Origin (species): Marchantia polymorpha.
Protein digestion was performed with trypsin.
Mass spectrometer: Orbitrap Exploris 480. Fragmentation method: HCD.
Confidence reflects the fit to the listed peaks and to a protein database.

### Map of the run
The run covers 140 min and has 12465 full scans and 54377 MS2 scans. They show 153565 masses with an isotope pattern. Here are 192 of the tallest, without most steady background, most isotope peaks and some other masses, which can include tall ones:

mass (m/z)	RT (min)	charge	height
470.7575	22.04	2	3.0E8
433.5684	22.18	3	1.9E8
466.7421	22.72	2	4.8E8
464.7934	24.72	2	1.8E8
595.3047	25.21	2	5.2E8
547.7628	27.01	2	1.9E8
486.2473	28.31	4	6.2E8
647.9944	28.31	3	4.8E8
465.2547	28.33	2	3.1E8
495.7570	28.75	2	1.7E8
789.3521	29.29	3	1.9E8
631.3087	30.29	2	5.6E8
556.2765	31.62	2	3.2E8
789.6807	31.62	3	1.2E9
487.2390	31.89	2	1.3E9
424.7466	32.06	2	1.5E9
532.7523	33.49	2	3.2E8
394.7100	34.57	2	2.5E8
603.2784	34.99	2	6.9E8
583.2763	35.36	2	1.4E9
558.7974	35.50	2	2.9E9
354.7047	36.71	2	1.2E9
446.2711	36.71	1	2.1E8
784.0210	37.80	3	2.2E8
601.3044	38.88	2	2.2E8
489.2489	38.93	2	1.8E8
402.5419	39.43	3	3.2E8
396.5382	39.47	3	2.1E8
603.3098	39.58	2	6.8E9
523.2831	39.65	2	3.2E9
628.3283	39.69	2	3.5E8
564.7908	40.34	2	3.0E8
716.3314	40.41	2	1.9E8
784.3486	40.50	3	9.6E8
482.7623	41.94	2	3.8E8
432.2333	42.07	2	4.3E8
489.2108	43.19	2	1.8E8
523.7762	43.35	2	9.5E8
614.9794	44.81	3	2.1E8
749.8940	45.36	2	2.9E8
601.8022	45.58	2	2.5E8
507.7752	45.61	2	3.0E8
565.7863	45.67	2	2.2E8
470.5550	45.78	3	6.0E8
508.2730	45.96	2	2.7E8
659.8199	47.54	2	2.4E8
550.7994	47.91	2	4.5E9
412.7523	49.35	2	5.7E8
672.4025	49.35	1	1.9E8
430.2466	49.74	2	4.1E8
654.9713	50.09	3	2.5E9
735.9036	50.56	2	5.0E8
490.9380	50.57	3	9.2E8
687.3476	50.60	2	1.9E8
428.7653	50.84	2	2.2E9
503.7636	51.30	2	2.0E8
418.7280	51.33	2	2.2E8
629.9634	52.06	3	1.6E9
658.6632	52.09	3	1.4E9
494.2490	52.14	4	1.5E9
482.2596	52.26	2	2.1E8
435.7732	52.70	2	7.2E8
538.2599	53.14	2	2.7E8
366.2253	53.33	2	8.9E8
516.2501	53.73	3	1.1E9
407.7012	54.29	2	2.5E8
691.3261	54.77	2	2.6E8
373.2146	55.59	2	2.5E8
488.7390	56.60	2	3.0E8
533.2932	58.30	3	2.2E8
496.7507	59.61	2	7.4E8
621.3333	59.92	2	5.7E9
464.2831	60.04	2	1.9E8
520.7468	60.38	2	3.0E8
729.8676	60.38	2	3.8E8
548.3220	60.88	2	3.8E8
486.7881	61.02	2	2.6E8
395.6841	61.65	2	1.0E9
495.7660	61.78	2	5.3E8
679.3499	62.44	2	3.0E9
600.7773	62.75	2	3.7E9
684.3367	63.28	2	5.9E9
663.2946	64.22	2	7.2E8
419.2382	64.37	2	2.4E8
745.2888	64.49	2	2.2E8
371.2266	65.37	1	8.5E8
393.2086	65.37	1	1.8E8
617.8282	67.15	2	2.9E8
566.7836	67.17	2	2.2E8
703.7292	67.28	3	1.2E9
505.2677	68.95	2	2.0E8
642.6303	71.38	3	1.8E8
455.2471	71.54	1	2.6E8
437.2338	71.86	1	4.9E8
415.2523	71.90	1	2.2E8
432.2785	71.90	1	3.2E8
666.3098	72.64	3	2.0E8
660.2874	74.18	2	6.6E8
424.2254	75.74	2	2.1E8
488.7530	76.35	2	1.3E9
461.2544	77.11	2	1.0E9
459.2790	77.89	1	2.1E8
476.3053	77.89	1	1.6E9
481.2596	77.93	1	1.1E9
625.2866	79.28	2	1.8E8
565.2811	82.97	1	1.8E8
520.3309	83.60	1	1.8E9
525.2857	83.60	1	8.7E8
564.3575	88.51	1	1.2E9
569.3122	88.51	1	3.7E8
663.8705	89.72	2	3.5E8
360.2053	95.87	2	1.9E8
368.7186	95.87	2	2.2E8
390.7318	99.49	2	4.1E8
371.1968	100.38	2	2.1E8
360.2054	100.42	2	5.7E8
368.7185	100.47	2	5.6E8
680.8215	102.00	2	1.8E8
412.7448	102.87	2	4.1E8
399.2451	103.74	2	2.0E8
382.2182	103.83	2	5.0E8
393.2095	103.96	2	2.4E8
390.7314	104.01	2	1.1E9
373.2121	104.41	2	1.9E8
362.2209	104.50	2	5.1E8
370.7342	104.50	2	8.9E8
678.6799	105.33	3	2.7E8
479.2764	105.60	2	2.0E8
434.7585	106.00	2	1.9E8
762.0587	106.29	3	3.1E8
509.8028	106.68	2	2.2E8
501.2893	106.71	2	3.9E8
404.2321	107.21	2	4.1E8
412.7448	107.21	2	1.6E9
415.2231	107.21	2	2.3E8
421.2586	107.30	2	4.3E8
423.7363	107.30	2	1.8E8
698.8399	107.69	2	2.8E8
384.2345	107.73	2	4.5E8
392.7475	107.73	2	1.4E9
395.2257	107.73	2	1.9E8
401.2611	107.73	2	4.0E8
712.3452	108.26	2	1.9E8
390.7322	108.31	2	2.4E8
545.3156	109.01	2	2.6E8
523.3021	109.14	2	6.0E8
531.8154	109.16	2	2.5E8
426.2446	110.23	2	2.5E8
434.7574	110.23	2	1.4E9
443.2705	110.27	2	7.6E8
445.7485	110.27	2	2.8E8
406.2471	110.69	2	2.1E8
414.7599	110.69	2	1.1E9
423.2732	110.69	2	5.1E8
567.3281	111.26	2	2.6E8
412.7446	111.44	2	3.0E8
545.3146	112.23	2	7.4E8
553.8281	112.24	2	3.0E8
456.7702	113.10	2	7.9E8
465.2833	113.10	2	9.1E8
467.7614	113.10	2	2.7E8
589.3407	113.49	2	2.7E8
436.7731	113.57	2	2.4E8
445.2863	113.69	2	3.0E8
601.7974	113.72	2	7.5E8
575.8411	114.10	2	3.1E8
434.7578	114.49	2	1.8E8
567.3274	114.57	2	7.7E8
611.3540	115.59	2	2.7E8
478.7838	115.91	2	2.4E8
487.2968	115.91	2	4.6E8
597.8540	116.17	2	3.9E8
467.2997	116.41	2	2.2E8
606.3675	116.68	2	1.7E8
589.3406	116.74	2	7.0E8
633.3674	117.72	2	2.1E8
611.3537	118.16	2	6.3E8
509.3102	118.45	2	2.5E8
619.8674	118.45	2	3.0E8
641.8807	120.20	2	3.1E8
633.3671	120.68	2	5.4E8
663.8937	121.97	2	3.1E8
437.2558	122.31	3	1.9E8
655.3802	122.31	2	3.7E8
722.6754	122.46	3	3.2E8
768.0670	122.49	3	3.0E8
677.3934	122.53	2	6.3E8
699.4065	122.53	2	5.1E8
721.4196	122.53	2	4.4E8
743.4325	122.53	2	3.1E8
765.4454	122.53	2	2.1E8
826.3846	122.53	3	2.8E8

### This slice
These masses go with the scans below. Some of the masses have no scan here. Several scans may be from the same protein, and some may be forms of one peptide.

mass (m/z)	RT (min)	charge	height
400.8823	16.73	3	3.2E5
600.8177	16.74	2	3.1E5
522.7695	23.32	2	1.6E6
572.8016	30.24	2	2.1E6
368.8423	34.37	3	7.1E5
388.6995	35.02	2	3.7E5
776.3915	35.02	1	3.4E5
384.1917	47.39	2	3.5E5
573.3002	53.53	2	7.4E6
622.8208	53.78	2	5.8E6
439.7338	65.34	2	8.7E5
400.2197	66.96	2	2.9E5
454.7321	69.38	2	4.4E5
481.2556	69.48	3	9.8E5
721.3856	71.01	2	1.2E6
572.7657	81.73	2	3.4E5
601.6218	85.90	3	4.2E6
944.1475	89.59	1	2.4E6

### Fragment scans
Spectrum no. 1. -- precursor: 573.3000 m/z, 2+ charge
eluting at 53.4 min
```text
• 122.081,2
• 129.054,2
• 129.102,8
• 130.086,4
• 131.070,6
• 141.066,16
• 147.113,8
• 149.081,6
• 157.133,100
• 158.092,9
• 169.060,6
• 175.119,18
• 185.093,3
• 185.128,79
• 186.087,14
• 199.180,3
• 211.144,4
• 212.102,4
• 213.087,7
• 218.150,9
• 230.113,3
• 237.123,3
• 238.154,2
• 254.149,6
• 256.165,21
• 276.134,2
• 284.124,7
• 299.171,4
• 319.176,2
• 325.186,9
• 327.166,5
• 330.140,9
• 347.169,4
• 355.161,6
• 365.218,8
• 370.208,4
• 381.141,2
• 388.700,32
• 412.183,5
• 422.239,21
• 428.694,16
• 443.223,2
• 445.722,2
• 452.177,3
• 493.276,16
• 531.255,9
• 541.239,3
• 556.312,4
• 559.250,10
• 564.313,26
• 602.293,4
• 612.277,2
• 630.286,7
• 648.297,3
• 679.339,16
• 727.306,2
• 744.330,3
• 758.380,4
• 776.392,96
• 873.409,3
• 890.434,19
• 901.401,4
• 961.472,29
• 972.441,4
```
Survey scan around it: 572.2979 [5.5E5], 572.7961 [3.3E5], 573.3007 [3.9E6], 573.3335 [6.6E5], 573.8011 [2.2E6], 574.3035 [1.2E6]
Annotated peaks: 157.133 a2, 776.392 y8, 185.128 b2, 388.700 y8^2, 961.472 y10, 564.313 y6, 256.165 b3, 422.239 y4, 890.434 y9, 679.339 y7, 493.276 y5, 186.087 int(AN), 559.250 int(PDAAGF), 218.150 y2, 158.092 int(AN-CO), 147.113 y1, 365.218 y3, 129.102 y1-H2O, 284.124 int(PDA), 213.087 int(PD), 355.161 int(PDAA), 412.183 int(PDAAG), 212.102 int(NP), 299.171 int(LAN), 370.208 b4, 758.380 y8-H2O, 347.169 int(AAGF), 130.086 y1-NH3, 873.409 y9-NH3, 185.093 int(PD-CO), 276.134 int(AGF), 238.154 b3-H2O, 445.722 y9^2
Sequence: ALANPDAAGFAK
How sure: secure, 99%

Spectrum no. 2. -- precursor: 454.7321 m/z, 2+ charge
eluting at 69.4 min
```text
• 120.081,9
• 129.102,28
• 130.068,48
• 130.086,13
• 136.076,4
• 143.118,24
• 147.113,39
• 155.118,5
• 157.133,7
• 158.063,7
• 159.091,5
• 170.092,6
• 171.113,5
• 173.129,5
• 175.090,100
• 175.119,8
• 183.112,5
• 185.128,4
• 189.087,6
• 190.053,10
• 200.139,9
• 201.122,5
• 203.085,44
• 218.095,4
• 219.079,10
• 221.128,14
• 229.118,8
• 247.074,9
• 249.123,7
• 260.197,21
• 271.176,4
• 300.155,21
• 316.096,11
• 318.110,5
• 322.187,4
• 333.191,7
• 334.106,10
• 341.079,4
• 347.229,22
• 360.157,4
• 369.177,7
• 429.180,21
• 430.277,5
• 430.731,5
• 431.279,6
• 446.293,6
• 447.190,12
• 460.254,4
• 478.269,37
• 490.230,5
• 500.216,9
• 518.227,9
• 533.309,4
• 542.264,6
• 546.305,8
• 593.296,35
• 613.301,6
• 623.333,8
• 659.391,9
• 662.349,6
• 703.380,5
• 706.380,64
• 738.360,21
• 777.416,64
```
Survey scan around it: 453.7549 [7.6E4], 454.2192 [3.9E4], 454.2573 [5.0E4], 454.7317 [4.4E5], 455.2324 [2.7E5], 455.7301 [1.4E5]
Annotated peaks: 175.090 a2, 777.416 y7, 706.380 y6, 203.085 b2, 147.113 y1, 478.269 y4, 593.296 y5, 129.102 y1-H2O, 347.229 y3, 260.197 y2, 300.155 int(ALD), 130.086 y1-NH3, 447.190 int(LDMS), 316.096 int(DMS-H2O), 334.106 int(DMS), 219.079 int(MS), 247.074 int(DM), 229.118 int(LD), 157.133 int(AL-CO), 183.112 int(SI-H2O), 173.129 int(SI-CO), 201.122 int(SI), 185.128 int(AL), 360.157 int(LDM), 460.254 y4-H2O
Sequence: MALDMSIK
How sure: secure, 99%

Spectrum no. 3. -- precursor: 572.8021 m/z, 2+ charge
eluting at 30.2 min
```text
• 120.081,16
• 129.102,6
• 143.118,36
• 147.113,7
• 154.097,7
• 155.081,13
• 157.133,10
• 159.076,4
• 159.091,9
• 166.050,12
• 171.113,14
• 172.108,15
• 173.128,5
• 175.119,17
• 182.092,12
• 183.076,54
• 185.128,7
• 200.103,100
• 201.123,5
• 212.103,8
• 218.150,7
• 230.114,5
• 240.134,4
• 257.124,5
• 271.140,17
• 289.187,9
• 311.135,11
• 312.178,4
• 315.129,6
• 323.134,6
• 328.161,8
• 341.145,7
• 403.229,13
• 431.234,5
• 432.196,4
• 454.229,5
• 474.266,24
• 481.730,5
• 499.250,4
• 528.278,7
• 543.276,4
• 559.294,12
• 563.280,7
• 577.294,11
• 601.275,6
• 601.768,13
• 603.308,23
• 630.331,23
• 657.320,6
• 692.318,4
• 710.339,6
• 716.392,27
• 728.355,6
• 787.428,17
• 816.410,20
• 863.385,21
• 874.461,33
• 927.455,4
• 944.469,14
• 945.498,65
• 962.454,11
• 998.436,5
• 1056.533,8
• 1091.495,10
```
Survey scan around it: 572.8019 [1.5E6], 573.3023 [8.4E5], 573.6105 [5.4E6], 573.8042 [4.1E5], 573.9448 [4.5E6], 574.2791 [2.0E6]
Annotated peaks: 200.103 b2, 945.498 y10, 183.076 b2-NH3, 874.461 y9, 716.392 y7, 474.266 y5, 603.308 y6, 271.140 b3, 787.428 y8, 172.108 a2, 403.229 y4, 182.092 b2-H2O, 157.133 int(AL-CO), 289.187 y3, 1056.533 y11-NH3, 212.103 int(ASA-H2O), 328.161 int(ANAA), 341.145 b4-NH3, 528.278 y11-H2O^2, 185.128 int(AL), 218.150 y2, 147.113 y1, 315.129 int(EAN), 129.102 y1-H2O, 257.124 int(ANA), 201.123 y2-NH3, 230.114 int(ASA), 159.076 int(AS), 927.455 b10
Sequence: AQASALEANAAK
How sure: secure, 99%
Probable co-eluting peptide: AVESIQEVGNDHQHR [z=3] - 171.113 b2, 175.119 y1, 312.178 y2, 577.294 y4, 692.318 y5, 863.385 y7, 962.454 y8, 1091.495 y9

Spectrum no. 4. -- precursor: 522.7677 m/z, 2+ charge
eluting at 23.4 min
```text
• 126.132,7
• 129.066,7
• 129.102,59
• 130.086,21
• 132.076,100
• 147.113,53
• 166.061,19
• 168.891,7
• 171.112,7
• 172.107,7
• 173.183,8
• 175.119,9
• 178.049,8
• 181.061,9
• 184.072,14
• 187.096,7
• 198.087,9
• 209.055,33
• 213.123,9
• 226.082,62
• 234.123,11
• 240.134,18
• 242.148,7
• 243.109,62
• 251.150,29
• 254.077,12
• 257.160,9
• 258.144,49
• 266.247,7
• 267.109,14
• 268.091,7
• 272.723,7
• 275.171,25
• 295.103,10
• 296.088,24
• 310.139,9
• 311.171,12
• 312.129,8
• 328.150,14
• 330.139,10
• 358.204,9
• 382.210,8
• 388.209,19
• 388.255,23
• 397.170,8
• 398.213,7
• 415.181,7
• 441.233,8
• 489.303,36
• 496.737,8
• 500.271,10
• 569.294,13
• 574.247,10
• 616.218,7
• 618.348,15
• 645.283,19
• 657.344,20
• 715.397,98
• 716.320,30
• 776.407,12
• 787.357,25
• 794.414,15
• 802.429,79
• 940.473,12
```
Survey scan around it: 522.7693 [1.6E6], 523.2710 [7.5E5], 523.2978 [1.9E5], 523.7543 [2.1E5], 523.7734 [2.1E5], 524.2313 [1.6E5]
Annotated peaks: 715.397 y6, 802.429 y7, 243.109 b2, 226.082 b2-NH3, 129.102 y1-H2O, 147.113 y1, 258.144 y2-NH3, 489.303 y4, 275.171 y2, 388.255 y3, 130.086 y1-NH3, 618.348 y5, 328.150 int(PET), 569.294 int(PETLQ), 330.139 b3, 257.160 y2-H2O, 358.204 y6^2, 310.139 int(PET-H2O), 441.233 int(PETL), 312.129 b3-H2O, 242.148 int(LQ), 415.181 int(SPET)
Sequence: NQSPETLQK
How sure: secure, 99%

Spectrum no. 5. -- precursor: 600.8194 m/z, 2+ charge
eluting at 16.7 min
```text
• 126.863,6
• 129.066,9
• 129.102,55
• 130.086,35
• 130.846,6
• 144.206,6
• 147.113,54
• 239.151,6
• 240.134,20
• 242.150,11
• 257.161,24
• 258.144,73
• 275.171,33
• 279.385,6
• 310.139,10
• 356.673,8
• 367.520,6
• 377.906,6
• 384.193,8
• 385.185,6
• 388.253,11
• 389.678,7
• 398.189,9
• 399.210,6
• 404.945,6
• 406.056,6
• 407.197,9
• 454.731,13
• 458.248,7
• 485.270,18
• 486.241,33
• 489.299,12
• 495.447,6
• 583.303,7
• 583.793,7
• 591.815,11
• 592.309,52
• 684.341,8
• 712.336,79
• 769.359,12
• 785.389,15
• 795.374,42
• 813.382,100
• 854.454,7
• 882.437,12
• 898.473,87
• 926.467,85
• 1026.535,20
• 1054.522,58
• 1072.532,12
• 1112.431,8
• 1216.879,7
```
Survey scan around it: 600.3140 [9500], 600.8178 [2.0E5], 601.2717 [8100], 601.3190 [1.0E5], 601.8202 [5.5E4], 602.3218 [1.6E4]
Against scan 4, the neutral mass is about 156.10 Da heavier. Shared peaks include that scan's y1, y2, y3 and y4. Shifted by that mass: that scan's b2 to 399.210 (b3 here), b3 to 486.241 (b4 here).
Annotated peaks: 813.382 b7, 898.473 a8, 926.467 b8, 712.336 b6, 258.144 y2-NH3, 1054.522 b9, 129.102 y1-H2O, 147.113 y1, 592.309 precursor-NH3^2, 795.374 b7-H2O, 130.086 y1-NH3, 275.171 y2, 486.241 b4, 257.161 y2-H2O, 1026.535 a9, 785.389 a7, 454.731 b8-H2O^2, 489.299 y4, 242.150 int(LQ), 388.253 y3, 591.815 precursor-H2O^2, 398.189 b7-H2O^2, 407.197 b7^2, 356.673 b6^2, 684.341 a6, 458.248 a4, 399.210 b3
Sequence: RNQSPETLQK
How sure: secure, 99%

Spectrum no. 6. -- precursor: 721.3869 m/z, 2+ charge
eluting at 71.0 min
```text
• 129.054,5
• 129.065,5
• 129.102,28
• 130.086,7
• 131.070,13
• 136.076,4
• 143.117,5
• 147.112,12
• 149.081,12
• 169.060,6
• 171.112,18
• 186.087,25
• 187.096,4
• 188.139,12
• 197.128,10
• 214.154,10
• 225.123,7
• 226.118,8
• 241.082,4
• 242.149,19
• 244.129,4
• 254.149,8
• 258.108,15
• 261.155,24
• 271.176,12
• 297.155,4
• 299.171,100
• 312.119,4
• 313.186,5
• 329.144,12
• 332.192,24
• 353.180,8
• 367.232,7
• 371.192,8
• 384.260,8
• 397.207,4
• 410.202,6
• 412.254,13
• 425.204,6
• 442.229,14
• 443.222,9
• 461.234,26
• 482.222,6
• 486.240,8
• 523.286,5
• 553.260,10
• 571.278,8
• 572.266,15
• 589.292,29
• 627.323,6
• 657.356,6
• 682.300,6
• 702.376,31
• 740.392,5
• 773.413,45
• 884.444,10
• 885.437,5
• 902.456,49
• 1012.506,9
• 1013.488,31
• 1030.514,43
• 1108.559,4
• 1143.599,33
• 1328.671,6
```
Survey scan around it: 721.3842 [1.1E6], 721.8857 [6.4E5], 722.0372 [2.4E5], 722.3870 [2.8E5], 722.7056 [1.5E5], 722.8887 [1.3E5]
Annotated peaks: 299.171 b3, 902.456 y8, 773.413 y7, 1030.514 y9, 1143.599 y10, 702.376 y6, 1013.488 y9-NH3, 589.292 y5, 129.102 y1-H2O, 461.234 y4, 186.087 int(GQ), 332.192 y3, 261.155 y2, 242.149 int(QL), 171.112 b2, 258.108 int(QE), 572.266 y5-NH3, 442.229 int(LQEA), 412.254 b4, 147.112 y1, 329.144 int(QEA), 271.176 a3, 214.154 int(QL-CO), 884.444 y8-H2O, 443.222 y4-H2O, 1012.506 y9-H2O, 371.192 int(LQE), 353.180 int(LQE-H2O), 384.260 a4, 571.278 y5-H2O, 130.086 y1-NH3, 627.323 y11-H2O^2, 1328.671 y12, 143.117 a2, 885.437 y8-NH3, 740.392 b7, 313.186 int(ALQ), 523.286 b5-NH3, 244.129 y2-NH3
Sequence: LGQLQEALQEANK
How sure: secure, 99%

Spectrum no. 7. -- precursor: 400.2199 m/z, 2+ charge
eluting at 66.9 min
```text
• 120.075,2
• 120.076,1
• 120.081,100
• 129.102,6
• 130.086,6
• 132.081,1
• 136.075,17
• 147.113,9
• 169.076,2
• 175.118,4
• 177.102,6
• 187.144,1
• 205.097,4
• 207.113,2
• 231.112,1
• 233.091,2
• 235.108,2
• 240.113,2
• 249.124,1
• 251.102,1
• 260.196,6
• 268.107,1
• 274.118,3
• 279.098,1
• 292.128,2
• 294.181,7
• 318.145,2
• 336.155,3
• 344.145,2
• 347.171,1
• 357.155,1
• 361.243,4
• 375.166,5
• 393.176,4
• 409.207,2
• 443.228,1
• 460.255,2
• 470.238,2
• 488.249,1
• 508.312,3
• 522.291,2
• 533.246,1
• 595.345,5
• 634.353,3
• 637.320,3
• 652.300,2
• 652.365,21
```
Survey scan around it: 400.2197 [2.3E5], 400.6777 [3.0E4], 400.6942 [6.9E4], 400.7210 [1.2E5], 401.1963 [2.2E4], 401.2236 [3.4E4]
Annotated peaks: 120.081 imm. F, 652.365 y6, 147.113 y1, 130.086 y1-NH3, 177.102 a2, 260.196 y2, 129.102 y1-H2O, 595.345 y5, 361.243 y3, 393.176 int(GSFT), 205.097 b2, 634.353 y6-H2O, 336.155 int(SFT), 508.312 y4, 274.118 b3-H2O, 318.145 int(SFT-H2O), 292.128 b3, 207.113 int(SF-CO), 235.108 int(SF), 231.112 int(FT-H2O), 249.124 int(FT)
Sequence: FGSFTLK
How sure: secure, 99%

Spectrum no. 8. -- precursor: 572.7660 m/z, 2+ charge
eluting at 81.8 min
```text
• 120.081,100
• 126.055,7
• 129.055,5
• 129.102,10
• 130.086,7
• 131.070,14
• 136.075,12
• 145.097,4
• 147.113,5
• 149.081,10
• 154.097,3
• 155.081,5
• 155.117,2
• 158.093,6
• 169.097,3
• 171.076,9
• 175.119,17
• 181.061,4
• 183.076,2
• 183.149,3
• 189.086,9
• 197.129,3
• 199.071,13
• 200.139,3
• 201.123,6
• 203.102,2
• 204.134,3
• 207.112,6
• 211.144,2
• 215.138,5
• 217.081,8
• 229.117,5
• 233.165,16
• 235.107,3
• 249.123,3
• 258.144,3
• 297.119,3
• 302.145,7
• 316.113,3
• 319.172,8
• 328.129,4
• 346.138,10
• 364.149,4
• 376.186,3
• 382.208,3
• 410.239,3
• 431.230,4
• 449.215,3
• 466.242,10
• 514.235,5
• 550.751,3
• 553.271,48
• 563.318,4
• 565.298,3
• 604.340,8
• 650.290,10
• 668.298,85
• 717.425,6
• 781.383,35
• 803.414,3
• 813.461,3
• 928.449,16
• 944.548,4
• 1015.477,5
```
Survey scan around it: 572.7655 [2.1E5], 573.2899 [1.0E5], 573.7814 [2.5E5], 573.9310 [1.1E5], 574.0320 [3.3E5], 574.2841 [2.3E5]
Annotated peaks: 120.081 imm. F, 668.298 y6, 553.271 y5, 781.383 y7, 175.119 y1, 928.449 y8, 199.071 b2-H2O, 346.138 b3-H2O, 466.242 y4, 650.290 y6-H2O, 189.086 a2, 217.081 b2, 319.172 y3, 302.145 y3-NH3, 207.112 int(SF-CO), 158.093 y1-NH3, 201.123 int(ID-CO), 229.117 int(ID), 1015.477 y9, 364.149 b3, 449.215 y4-NH3, 235.107 int(SF), 376.186 int(FID)
Sequence: ESFIDSFGSR
How sure: secure, 99%

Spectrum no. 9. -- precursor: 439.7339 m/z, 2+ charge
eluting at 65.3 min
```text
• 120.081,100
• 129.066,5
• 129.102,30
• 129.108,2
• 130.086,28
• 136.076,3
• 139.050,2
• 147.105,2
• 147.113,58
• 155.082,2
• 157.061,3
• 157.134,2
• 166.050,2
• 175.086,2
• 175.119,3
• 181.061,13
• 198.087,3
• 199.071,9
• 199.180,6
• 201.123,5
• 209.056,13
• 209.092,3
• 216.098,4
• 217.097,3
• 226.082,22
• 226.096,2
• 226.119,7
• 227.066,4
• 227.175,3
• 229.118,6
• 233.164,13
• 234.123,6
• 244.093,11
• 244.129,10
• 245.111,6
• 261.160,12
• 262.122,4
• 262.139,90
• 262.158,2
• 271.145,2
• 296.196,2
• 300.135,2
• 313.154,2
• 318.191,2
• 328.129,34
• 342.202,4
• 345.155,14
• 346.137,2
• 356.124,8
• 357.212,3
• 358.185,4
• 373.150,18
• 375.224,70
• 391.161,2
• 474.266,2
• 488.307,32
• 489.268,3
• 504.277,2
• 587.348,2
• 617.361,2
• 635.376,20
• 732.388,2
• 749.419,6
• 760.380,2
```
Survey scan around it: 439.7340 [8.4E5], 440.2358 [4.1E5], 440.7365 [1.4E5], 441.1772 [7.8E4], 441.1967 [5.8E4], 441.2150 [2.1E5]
Annotated peaks: 120.081 imm. F, 262.139 y2, 375.224 y3, 147.113 y1, 488.307 y4, 129.102 y1-H2O, 130.086 y1-NH3, 226.082 b2-H2O, 635.376 y5, 373.150 b3-H2O, 233.164 int(FL-CO), 261.160 int(FL), 244.093 b2, 244.129 y2-H2O, 245.111 y2-NH3, 229.118 int(LD), 199.180 int(LL-CO), 749.419 y6, 201.123 int(LD-CO), 216.098 a2, 227.066 b2-NH3, 342.202 int(LLD), 227.175 int(LL), 357.212 y3-H2O, 489.268 int(FLLD), 391.161 b3, 318.191 y5^2, 732.388 y6-NH3, 617.361 y5-H2O
Sequence: ENFLLDK
How sure: secure, 99%

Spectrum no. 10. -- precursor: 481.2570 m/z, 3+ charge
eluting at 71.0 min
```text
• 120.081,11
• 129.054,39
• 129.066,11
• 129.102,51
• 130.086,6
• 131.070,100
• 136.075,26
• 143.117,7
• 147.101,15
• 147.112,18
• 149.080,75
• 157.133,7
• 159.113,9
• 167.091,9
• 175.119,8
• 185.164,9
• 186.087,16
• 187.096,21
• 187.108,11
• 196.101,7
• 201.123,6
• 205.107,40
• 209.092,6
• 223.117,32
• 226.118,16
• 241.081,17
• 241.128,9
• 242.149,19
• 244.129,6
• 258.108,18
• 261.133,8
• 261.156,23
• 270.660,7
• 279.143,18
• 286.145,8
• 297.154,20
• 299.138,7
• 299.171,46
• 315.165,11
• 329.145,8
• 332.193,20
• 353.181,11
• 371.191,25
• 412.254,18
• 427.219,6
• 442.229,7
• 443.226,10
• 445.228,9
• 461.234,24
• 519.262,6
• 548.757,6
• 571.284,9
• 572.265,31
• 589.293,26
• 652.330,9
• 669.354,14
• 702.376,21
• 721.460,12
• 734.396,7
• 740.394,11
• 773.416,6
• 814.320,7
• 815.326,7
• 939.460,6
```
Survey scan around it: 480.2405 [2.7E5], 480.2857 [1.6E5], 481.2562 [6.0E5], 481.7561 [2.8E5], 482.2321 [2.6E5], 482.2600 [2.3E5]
The same neutral mass as scan 6, in a different charge state and at about the same time. Shared peaks include scan 6's b7, y1, y2, y3, y4, y5, y6 and y7.
Annotated peaks: 129.102 y1-H2O, 299.171 b3, 572.265 y5-NH3, 589.293 y5, 371.191 int(LQE), 461.234 y4, 261.156 y2, 702.376 y6, 332.193 y3, 147.112 y1, 412.254 b4, 669.354 b6, 740.394 b7, 353.181 int(LQE-H2O), 315.165 y3-NH3, 443.226 y4-H2O, 571.284 y5-H2O, 652.330 b6-NH3, 329.145 int(QEA), 286.145 y5-H2O^2, 442.229 int(LQEA), 143.117 a2, 130.086 y1-NH3, 773.416 y7, 244.129 y2-NH3
Sequence: LGQLQEALQEANK
How sure: secure, 99%

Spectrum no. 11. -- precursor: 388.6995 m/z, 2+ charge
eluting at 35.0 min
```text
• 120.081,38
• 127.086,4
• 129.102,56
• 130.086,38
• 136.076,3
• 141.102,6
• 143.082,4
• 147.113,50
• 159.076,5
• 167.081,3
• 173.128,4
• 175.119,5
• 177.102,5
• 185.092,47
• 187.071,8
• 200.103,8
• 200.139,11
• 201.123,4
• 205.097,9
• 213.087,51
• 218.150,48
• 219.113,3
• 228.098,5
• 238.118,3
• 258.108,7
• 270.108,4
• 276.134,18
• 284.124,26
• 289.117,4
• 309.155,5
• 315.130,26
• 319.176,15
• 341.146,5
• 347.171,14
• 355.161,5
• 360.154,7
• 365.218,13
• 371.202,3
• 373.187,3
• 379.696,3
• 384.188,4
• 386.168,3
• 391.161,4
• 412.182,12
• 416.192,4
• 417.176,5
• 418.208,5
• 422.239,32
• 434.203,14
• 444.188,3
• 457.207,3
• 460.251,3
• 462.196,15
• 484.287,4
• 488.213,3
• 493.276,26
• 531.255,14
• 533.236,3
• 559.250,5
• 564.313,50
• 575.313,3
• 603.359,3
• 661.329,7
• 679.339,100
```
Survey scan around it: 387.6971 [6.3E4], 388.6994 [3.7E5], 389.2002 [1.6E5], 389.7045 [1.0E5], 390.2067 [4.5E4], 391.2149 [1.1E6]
Against scan 1, the neutral mass is about 369.20 Da lighter. The peaks in common include scan 1's y1, y2, y3, y4, y5, y6 and y7.
Annotated peaks: 679.339 y7, 129.102 y1-H2O, 213.087 b2, 147.113 y1, 564.313 y6, 218.150 y2, 185.092 a2, 120.081 imm. F, 130.086 y1-NH3, 422.239 y4, 284.124 b3, 315.130 int(DAAG), 493.276 y5, 276.134 int(AGF), 347.171 int(AAGF), 531.255 a6, 365.218 y3, 412.182 b5, 200.139 y2-H2O, 205.097 int(GF), 187.071 int(DA), 200.103 int(AAG), 258.108 int(DAA), 661.329 y7-H2O, 559.250 b6, 355.161 b4, 159.076 int(DA-CO), 177.102 int(GF-CO), 201.123 y2-NH3, 143.082 int(AA), 384.188 a5, 379.696 precursor-H2O^2, 219.113 int(FA)
Sequence: PDAAGFAK
How sure: secure, 99%

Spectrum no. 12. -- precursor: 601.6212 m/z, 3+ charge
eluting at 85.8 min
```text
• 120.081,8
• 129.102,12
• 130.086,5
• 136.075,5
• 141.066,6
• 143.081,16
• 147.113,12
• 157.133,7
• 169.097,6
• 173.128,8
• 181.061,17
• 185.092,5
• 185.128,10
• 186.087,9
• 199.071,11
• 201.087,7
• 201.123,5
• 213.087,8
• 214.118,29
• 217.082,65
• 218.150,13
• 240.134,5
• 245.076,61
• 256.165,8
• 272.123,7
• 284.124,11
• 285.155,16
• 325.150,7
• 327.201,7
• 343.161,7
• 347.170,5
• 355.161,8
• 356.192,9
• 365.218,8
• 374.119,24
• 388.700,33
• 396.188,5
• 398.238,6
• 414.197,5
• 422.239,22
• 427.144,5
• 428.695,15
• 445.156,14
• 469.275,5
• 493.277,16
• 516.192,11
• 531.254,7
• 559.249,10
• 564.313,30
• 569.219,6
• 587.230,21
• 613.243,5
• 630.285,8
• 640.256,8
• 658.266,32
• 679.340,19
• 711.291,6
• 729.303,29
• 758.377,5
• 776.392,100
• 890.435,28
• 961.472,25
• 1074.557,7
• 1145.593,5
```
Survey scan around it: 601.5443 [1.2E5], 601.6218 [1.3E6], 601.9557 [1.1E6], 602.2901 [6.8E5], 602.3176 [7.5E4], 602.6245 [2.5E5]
Against scan 1, this peptide measures about 657.26 Da heavier. The peaks in common include that scan's y4, y5, y6, y7, y8, y8^2, y9 and y10.
Annotated peaks: 776.392 y8, 217.082 a2, 245.076 b2, 388.700 y8^2, 658.266 b7, 564.313 y6, 214.118 int(AAA), 729.303 b8, 890.435 y9, 961.472 y10, 374.119 b3, 422.239 y4, 587.230 b6, 679.340 y7, 285.155 int(AAAA), 143.081 int(AA), 493.277 y5, 445.156 b4, 218.150 y2, 147.113 y1, 129.102 y1-H2O, 284.124 int(PDA), 516.192 b5, 185.128 int(AL), 559.249 int(PDAAGF), 186.087 int(AN), 256.165 int(AAL), 365.218 y3, 640.256 b7-H2O, 120.081 imm. F, 213.087 int(PD), 355.161 int(PDAA), 327.201 int(AAAL), 157.133 int(AL-CO), 272.123 int(EAA), 201.087 int(EA), 343.161 int(EAAA), 1074.557 y11, 711.291 b8-H2O, 569.219 b6-H2O, 201.123 y2-NH3, 347.170 int(AAGF), 130.086 y1-NH3, 185.092 int(PD-CO), 1145.593 y12, 758.377 y8-H2O, 427.144 b4-H2O
Sequence: DEEAAAAALANPDAAGFAK
How sure: secure, 99%

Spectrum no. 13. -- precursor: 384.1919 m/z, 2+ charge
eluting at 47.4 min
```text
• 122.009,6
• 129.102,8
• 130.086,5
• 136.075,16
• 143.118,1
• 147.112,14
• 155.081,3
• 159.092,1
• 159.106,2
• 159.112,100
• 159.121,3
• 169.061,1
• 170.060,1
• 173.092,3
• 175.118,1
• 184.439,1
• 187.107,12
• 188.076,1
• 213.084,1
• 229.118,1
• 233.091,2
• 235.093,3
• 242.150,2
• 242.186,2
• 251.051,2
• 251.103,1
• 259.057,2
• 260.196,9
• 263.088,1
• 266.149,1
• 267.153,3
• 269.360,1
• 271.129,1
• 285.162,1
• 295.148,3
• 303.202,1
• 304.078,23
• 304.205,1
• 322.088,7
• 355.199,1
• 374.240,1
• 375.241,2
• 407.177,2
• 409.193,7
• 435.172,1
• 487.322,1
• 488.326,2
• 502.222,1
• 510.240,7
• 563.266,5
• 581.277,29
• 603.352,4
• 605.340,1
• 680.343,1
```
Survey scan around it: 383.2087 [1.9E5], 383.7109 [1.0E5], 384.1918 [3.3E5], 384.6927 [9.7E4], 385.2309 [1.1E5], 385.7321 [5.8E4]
Annotated peaks: 159.112 a2, 581.277 y5, 304.078 int(ATC(mmts)-H2O), 147.112 y1, 187.107 b2, 260.196 y2, 129.102 y1-H2O, 409.193 y3, 510.240 y4, 322.088 int(ATC(mmts)), 130.086 y1-NH3, 563.266 y5-H2O, 155.081 int(AT-H2O), 173.092 int(AT), 235.093 int(C(mmts)L-CO), 251.051 int(TC(mmts)), 242.186 y2-H2O, 680.343 y6, 263.088 int(C(mmts)L), 435.172 int(ATC(mmts)L)
Sequence: SVATC(mmts)LK
How sure: secure, 99%

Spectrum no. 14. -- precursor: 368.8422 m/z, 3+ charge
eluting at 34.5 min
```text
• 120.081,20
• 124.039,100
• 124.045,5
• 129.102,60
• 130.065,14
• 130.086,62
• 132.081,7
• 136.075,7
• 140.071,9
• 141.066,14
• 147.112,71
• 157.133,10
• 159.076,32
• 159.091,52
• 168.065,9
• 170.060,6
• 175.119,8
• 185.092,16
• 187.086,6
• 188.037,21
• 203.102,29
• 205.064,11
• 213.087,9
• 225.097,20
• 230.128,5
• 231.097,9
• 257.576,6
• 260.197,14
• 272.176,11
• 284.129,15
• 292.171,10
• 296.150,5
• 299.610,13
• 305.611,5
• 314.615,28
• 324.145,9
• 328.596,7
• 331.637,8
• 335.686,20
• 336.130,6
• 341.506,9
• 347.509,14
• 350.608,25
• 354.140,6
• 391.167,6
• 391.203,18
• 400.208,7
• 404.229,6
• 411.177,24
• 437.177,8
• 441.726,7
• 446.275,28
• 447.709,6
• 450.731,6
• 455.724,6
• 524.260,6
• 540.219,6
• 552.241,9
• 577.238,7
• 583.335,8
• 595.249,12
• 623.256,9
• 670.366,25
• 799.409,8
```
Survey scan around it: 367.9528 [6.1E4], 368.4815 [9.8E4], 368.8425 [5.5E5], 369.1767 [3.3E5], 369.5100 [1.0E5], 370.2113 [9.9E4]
Annotated peaks: 147.112 y1, 130.086 y1-NH3, 129.102 y1-H2O, 159.091 imm. W, 446.275 y3, 670.366 y5, 411.177 int(SHW), 335.686 y5^2, 391.203 y6-H2O^2, 260.197 y2, 347.509 precursor-CH4SO^3, 141.066 b2-CH4SO, 595.249 b6-CH4SO, 205.064 b2, 292.171 y4^2, 799.409 y6, 583.335 y4, 400.208 y6^2, 441.726 y7-H2O^2, 336.130 int(ESH-H2O), 450.731 y7^2, 354.140 int(ESH), 524.260 int(SHWL), 540.219 int(ESHW)
Sequence: GM(ox)TESHWLK
How sure: secure, 99%

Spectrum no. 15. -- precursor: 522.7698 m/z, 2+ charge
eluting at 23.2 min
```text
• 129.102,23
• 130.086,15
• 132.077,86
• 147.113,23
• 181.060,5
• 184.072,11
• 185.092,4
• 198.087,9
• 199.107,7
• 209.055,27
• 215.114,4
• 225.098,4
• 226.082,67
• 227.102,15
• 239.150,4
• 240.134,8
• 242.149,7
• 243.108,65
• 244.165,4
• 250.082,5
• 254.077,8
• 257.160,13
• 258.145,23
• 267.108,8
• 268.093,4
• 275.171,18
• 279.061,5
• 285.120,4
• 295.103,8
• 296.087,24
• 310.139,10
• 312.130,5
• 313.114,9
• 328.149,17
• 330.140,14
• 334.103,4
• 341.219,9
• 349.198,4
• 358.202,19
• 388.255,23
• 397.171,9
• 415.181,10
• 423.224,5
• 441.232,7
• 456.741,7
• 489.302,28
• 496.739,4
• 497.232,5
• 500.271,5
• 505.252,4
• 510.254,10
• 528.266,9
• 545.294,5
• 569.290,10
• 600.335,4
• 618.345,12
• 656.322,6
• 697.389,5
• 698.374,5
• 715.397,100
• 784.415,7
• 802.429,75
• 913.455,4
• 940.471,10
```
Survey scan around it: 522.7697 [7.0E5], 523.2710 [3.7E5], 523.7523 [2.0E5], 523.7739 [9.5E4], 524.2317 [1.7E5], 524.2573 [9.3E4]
The same precursor as scan 4 and at about the same time. Shared peaks include scan 4's y1, y2, y3, y4, y5, y6, y6^2 and y7.
Annotated peaks: 715.397 y6, 802.429 y7, 226.082 b2-NH3, 243.108 b2, 489.302 y4, 147.113 y1, 129.102 y1-H2O, 388.255 y3, 258.145 y2-NH3, 358.202 y6^2, 275.171 y2, 328.149 int(PET), 130.086 y1-NH3, 227.102 int(PE), 330.140 b3, 257.160 y2-H2O, 618.345 y5, 415.181 int(SPET), 569.290 int(PETLQ), 310.139 int(PET-H2O), 313.114 b3-NH3, 784.415 y7-H2O, 456.741 y8-H2O^2, 441.232 int(PETL), 199.107 int(PE-CO), 242.149 int(LQ), 697.389 y6-H2O, 312.130 b3-H2O, 698.374 y6-NH3, 913.455 y8-NH3, 185.092 int(SP), 215.114 a2, 600.335 y5-H2O, 349.198 y6-H2O^2, 225.098 b2-H2O
Sequence: NQSPETLQK
How sure: secure, 99%

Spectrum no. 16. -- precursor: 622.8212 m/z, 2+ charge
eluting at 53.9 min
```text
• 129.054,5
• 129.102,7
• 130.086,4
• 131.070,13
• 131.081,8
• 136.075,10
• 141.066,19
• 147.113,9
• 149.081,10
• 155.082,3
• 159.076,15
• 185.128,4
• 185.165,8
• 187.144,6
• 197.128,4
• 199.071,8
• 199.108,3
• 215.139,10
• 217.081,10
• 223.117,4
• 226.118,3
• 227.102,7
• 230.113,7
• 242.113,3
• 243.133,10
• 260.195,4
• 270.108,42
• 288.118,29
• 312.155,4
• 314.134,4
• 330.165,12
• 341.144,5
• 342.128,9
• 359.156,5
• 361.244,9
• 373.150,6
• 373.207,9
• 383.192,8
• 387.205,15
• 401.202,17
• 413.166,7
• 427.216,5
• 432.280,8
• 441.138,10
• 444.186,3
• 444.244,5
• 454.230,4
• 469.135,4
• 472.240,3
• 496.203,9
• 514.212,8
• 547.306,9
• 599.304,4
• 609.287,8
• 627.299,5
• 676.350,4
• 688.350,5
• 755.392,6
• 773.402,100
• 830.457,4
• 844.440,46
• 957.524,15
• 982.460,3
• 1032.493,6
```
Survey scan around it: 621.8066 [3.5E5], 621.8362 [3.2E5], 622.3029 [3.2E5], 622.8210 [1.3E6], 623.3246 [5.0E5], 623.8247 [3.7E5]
Annotated peaks: 773.402 y7, 844.440 y8, 270.108 b3-H2O, 288.118 b3, 141.066 b2-H2O, 401.202 b4, 159.076 b2, 957.524 y9, 387.205 y7^2, 330.165 y6-NH3^2, 217.081 int(SE), 215.139 int(TL), 243.133 int(EL), 342.128 int(PED), 547.306 y5, 373.207 a4, 361.244 y3, 147.113 y1, 383.192 b4-H2O, 514.212 int(PEDAT), 199.071 int(SE-H2O), 432.280 y4, 131.081 a2, 227.102 int(PE), 413.166 int(APED), 129.102 y1-H2O, 187.144 int(TL-CO), 755.392 y7-H2O, 627.299 int(PEDATL), 444.244 a5, 454.230 b5-H2O, 260.195 y2, 185.128 int(LA), 676.350 y6, 130.086 y1-NH3, 197.128 int(TL-H2O), 199.108 int(PE-CO), 472.240 b5
Sequence: ASELAPEDATLK
How sure: secure, 99%

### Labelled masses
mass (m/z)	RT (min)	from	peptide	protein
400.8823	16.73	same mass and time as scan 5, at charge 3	RNQSPETLQK	DNA topoisomerase I (A0A176WPS1)
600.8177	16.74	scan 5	RNQSPETLQK	DNA topoisomerase I (A0A176WPS1)
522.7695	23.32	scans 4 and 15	NQSPETLQK	DNA topoisomerase I (A0A176WPS1)
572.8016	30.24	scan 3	AQASALEANAAK	Malate dehydrogenase (A0A176WUC7)
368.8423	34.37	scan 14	GM(ox)TESHWLK	Metallo-beta-lactamase domain-containing protein (A0A176VJW4)
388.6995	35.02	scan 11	PDAAGFAK	Uncharacterized protein (A0A176W8N4)
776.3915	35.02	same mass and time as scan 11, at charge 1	PDAAGFAK	Uncharacterized protein (A0A176W8N4)
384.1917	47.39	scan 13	SVATC(mmts)LK	Amine oxidase domain-containing protein (A0A176VX22)
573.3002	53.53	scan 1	ALANPDAAGFAK	Uncharacterized protein (A0A176W8N4)
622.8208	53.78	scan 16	ASELAPEDATLK	Metallo-beta-lactamase domain-containing protein (A0A176VJW4)
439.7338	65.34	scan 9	ENFLLDK	Uncharacterized protein (A0A176VBT1)
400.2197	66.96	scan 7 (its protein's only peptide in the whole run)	FGSFTLK	Uridine 5'-monophosphate synthase (A0A176WBH2) (rests on one peptide)
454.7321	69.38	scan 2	MALDMSIK	DNA topoisomerase I (A0A176WPS1)
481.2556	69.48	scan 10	LGQLQEALQEANK	Metallo-beta-lactamase domain-containing protein (A0A176VJW4)
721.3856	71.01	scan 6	LGQLQEALQEANK	Metallo-beta-lactamase domain-containing protein (A0A176VJW4)
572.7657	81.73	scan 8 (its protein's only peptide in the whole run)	ESFIDSFGSR	UDENN domain-containing protein (A0A176W741) (rests on one peptide)
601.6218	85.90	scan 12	DEEAAAAALANPDAAGFAK	Uncharacterized protein (A0A176W8N4)
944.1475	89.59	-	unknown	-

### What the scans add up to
- Scans 1, 11 and 12: 3 peptides of Uncharacterized protein (AXG93_4831s1400, A0A176W8N4). These scans cover residues 13-31 of its 477 residues.
- Scans 2, 4, 5 and 15: 3 peptides of DNA topoisomerase I (AXG93_1247s1150, A0A176WPS1). These scans cover residues 936-945 and 957-964 of its 1020 residues.
- Scans 6, 10, 14 and 16: 3 peptides of Metallo-beta-lactamase domain-containing protein (AXG93_3960s1260, A0A176VJW4). These scans cover residues 54-66, 101-112 and 362-370 of its 375 residues.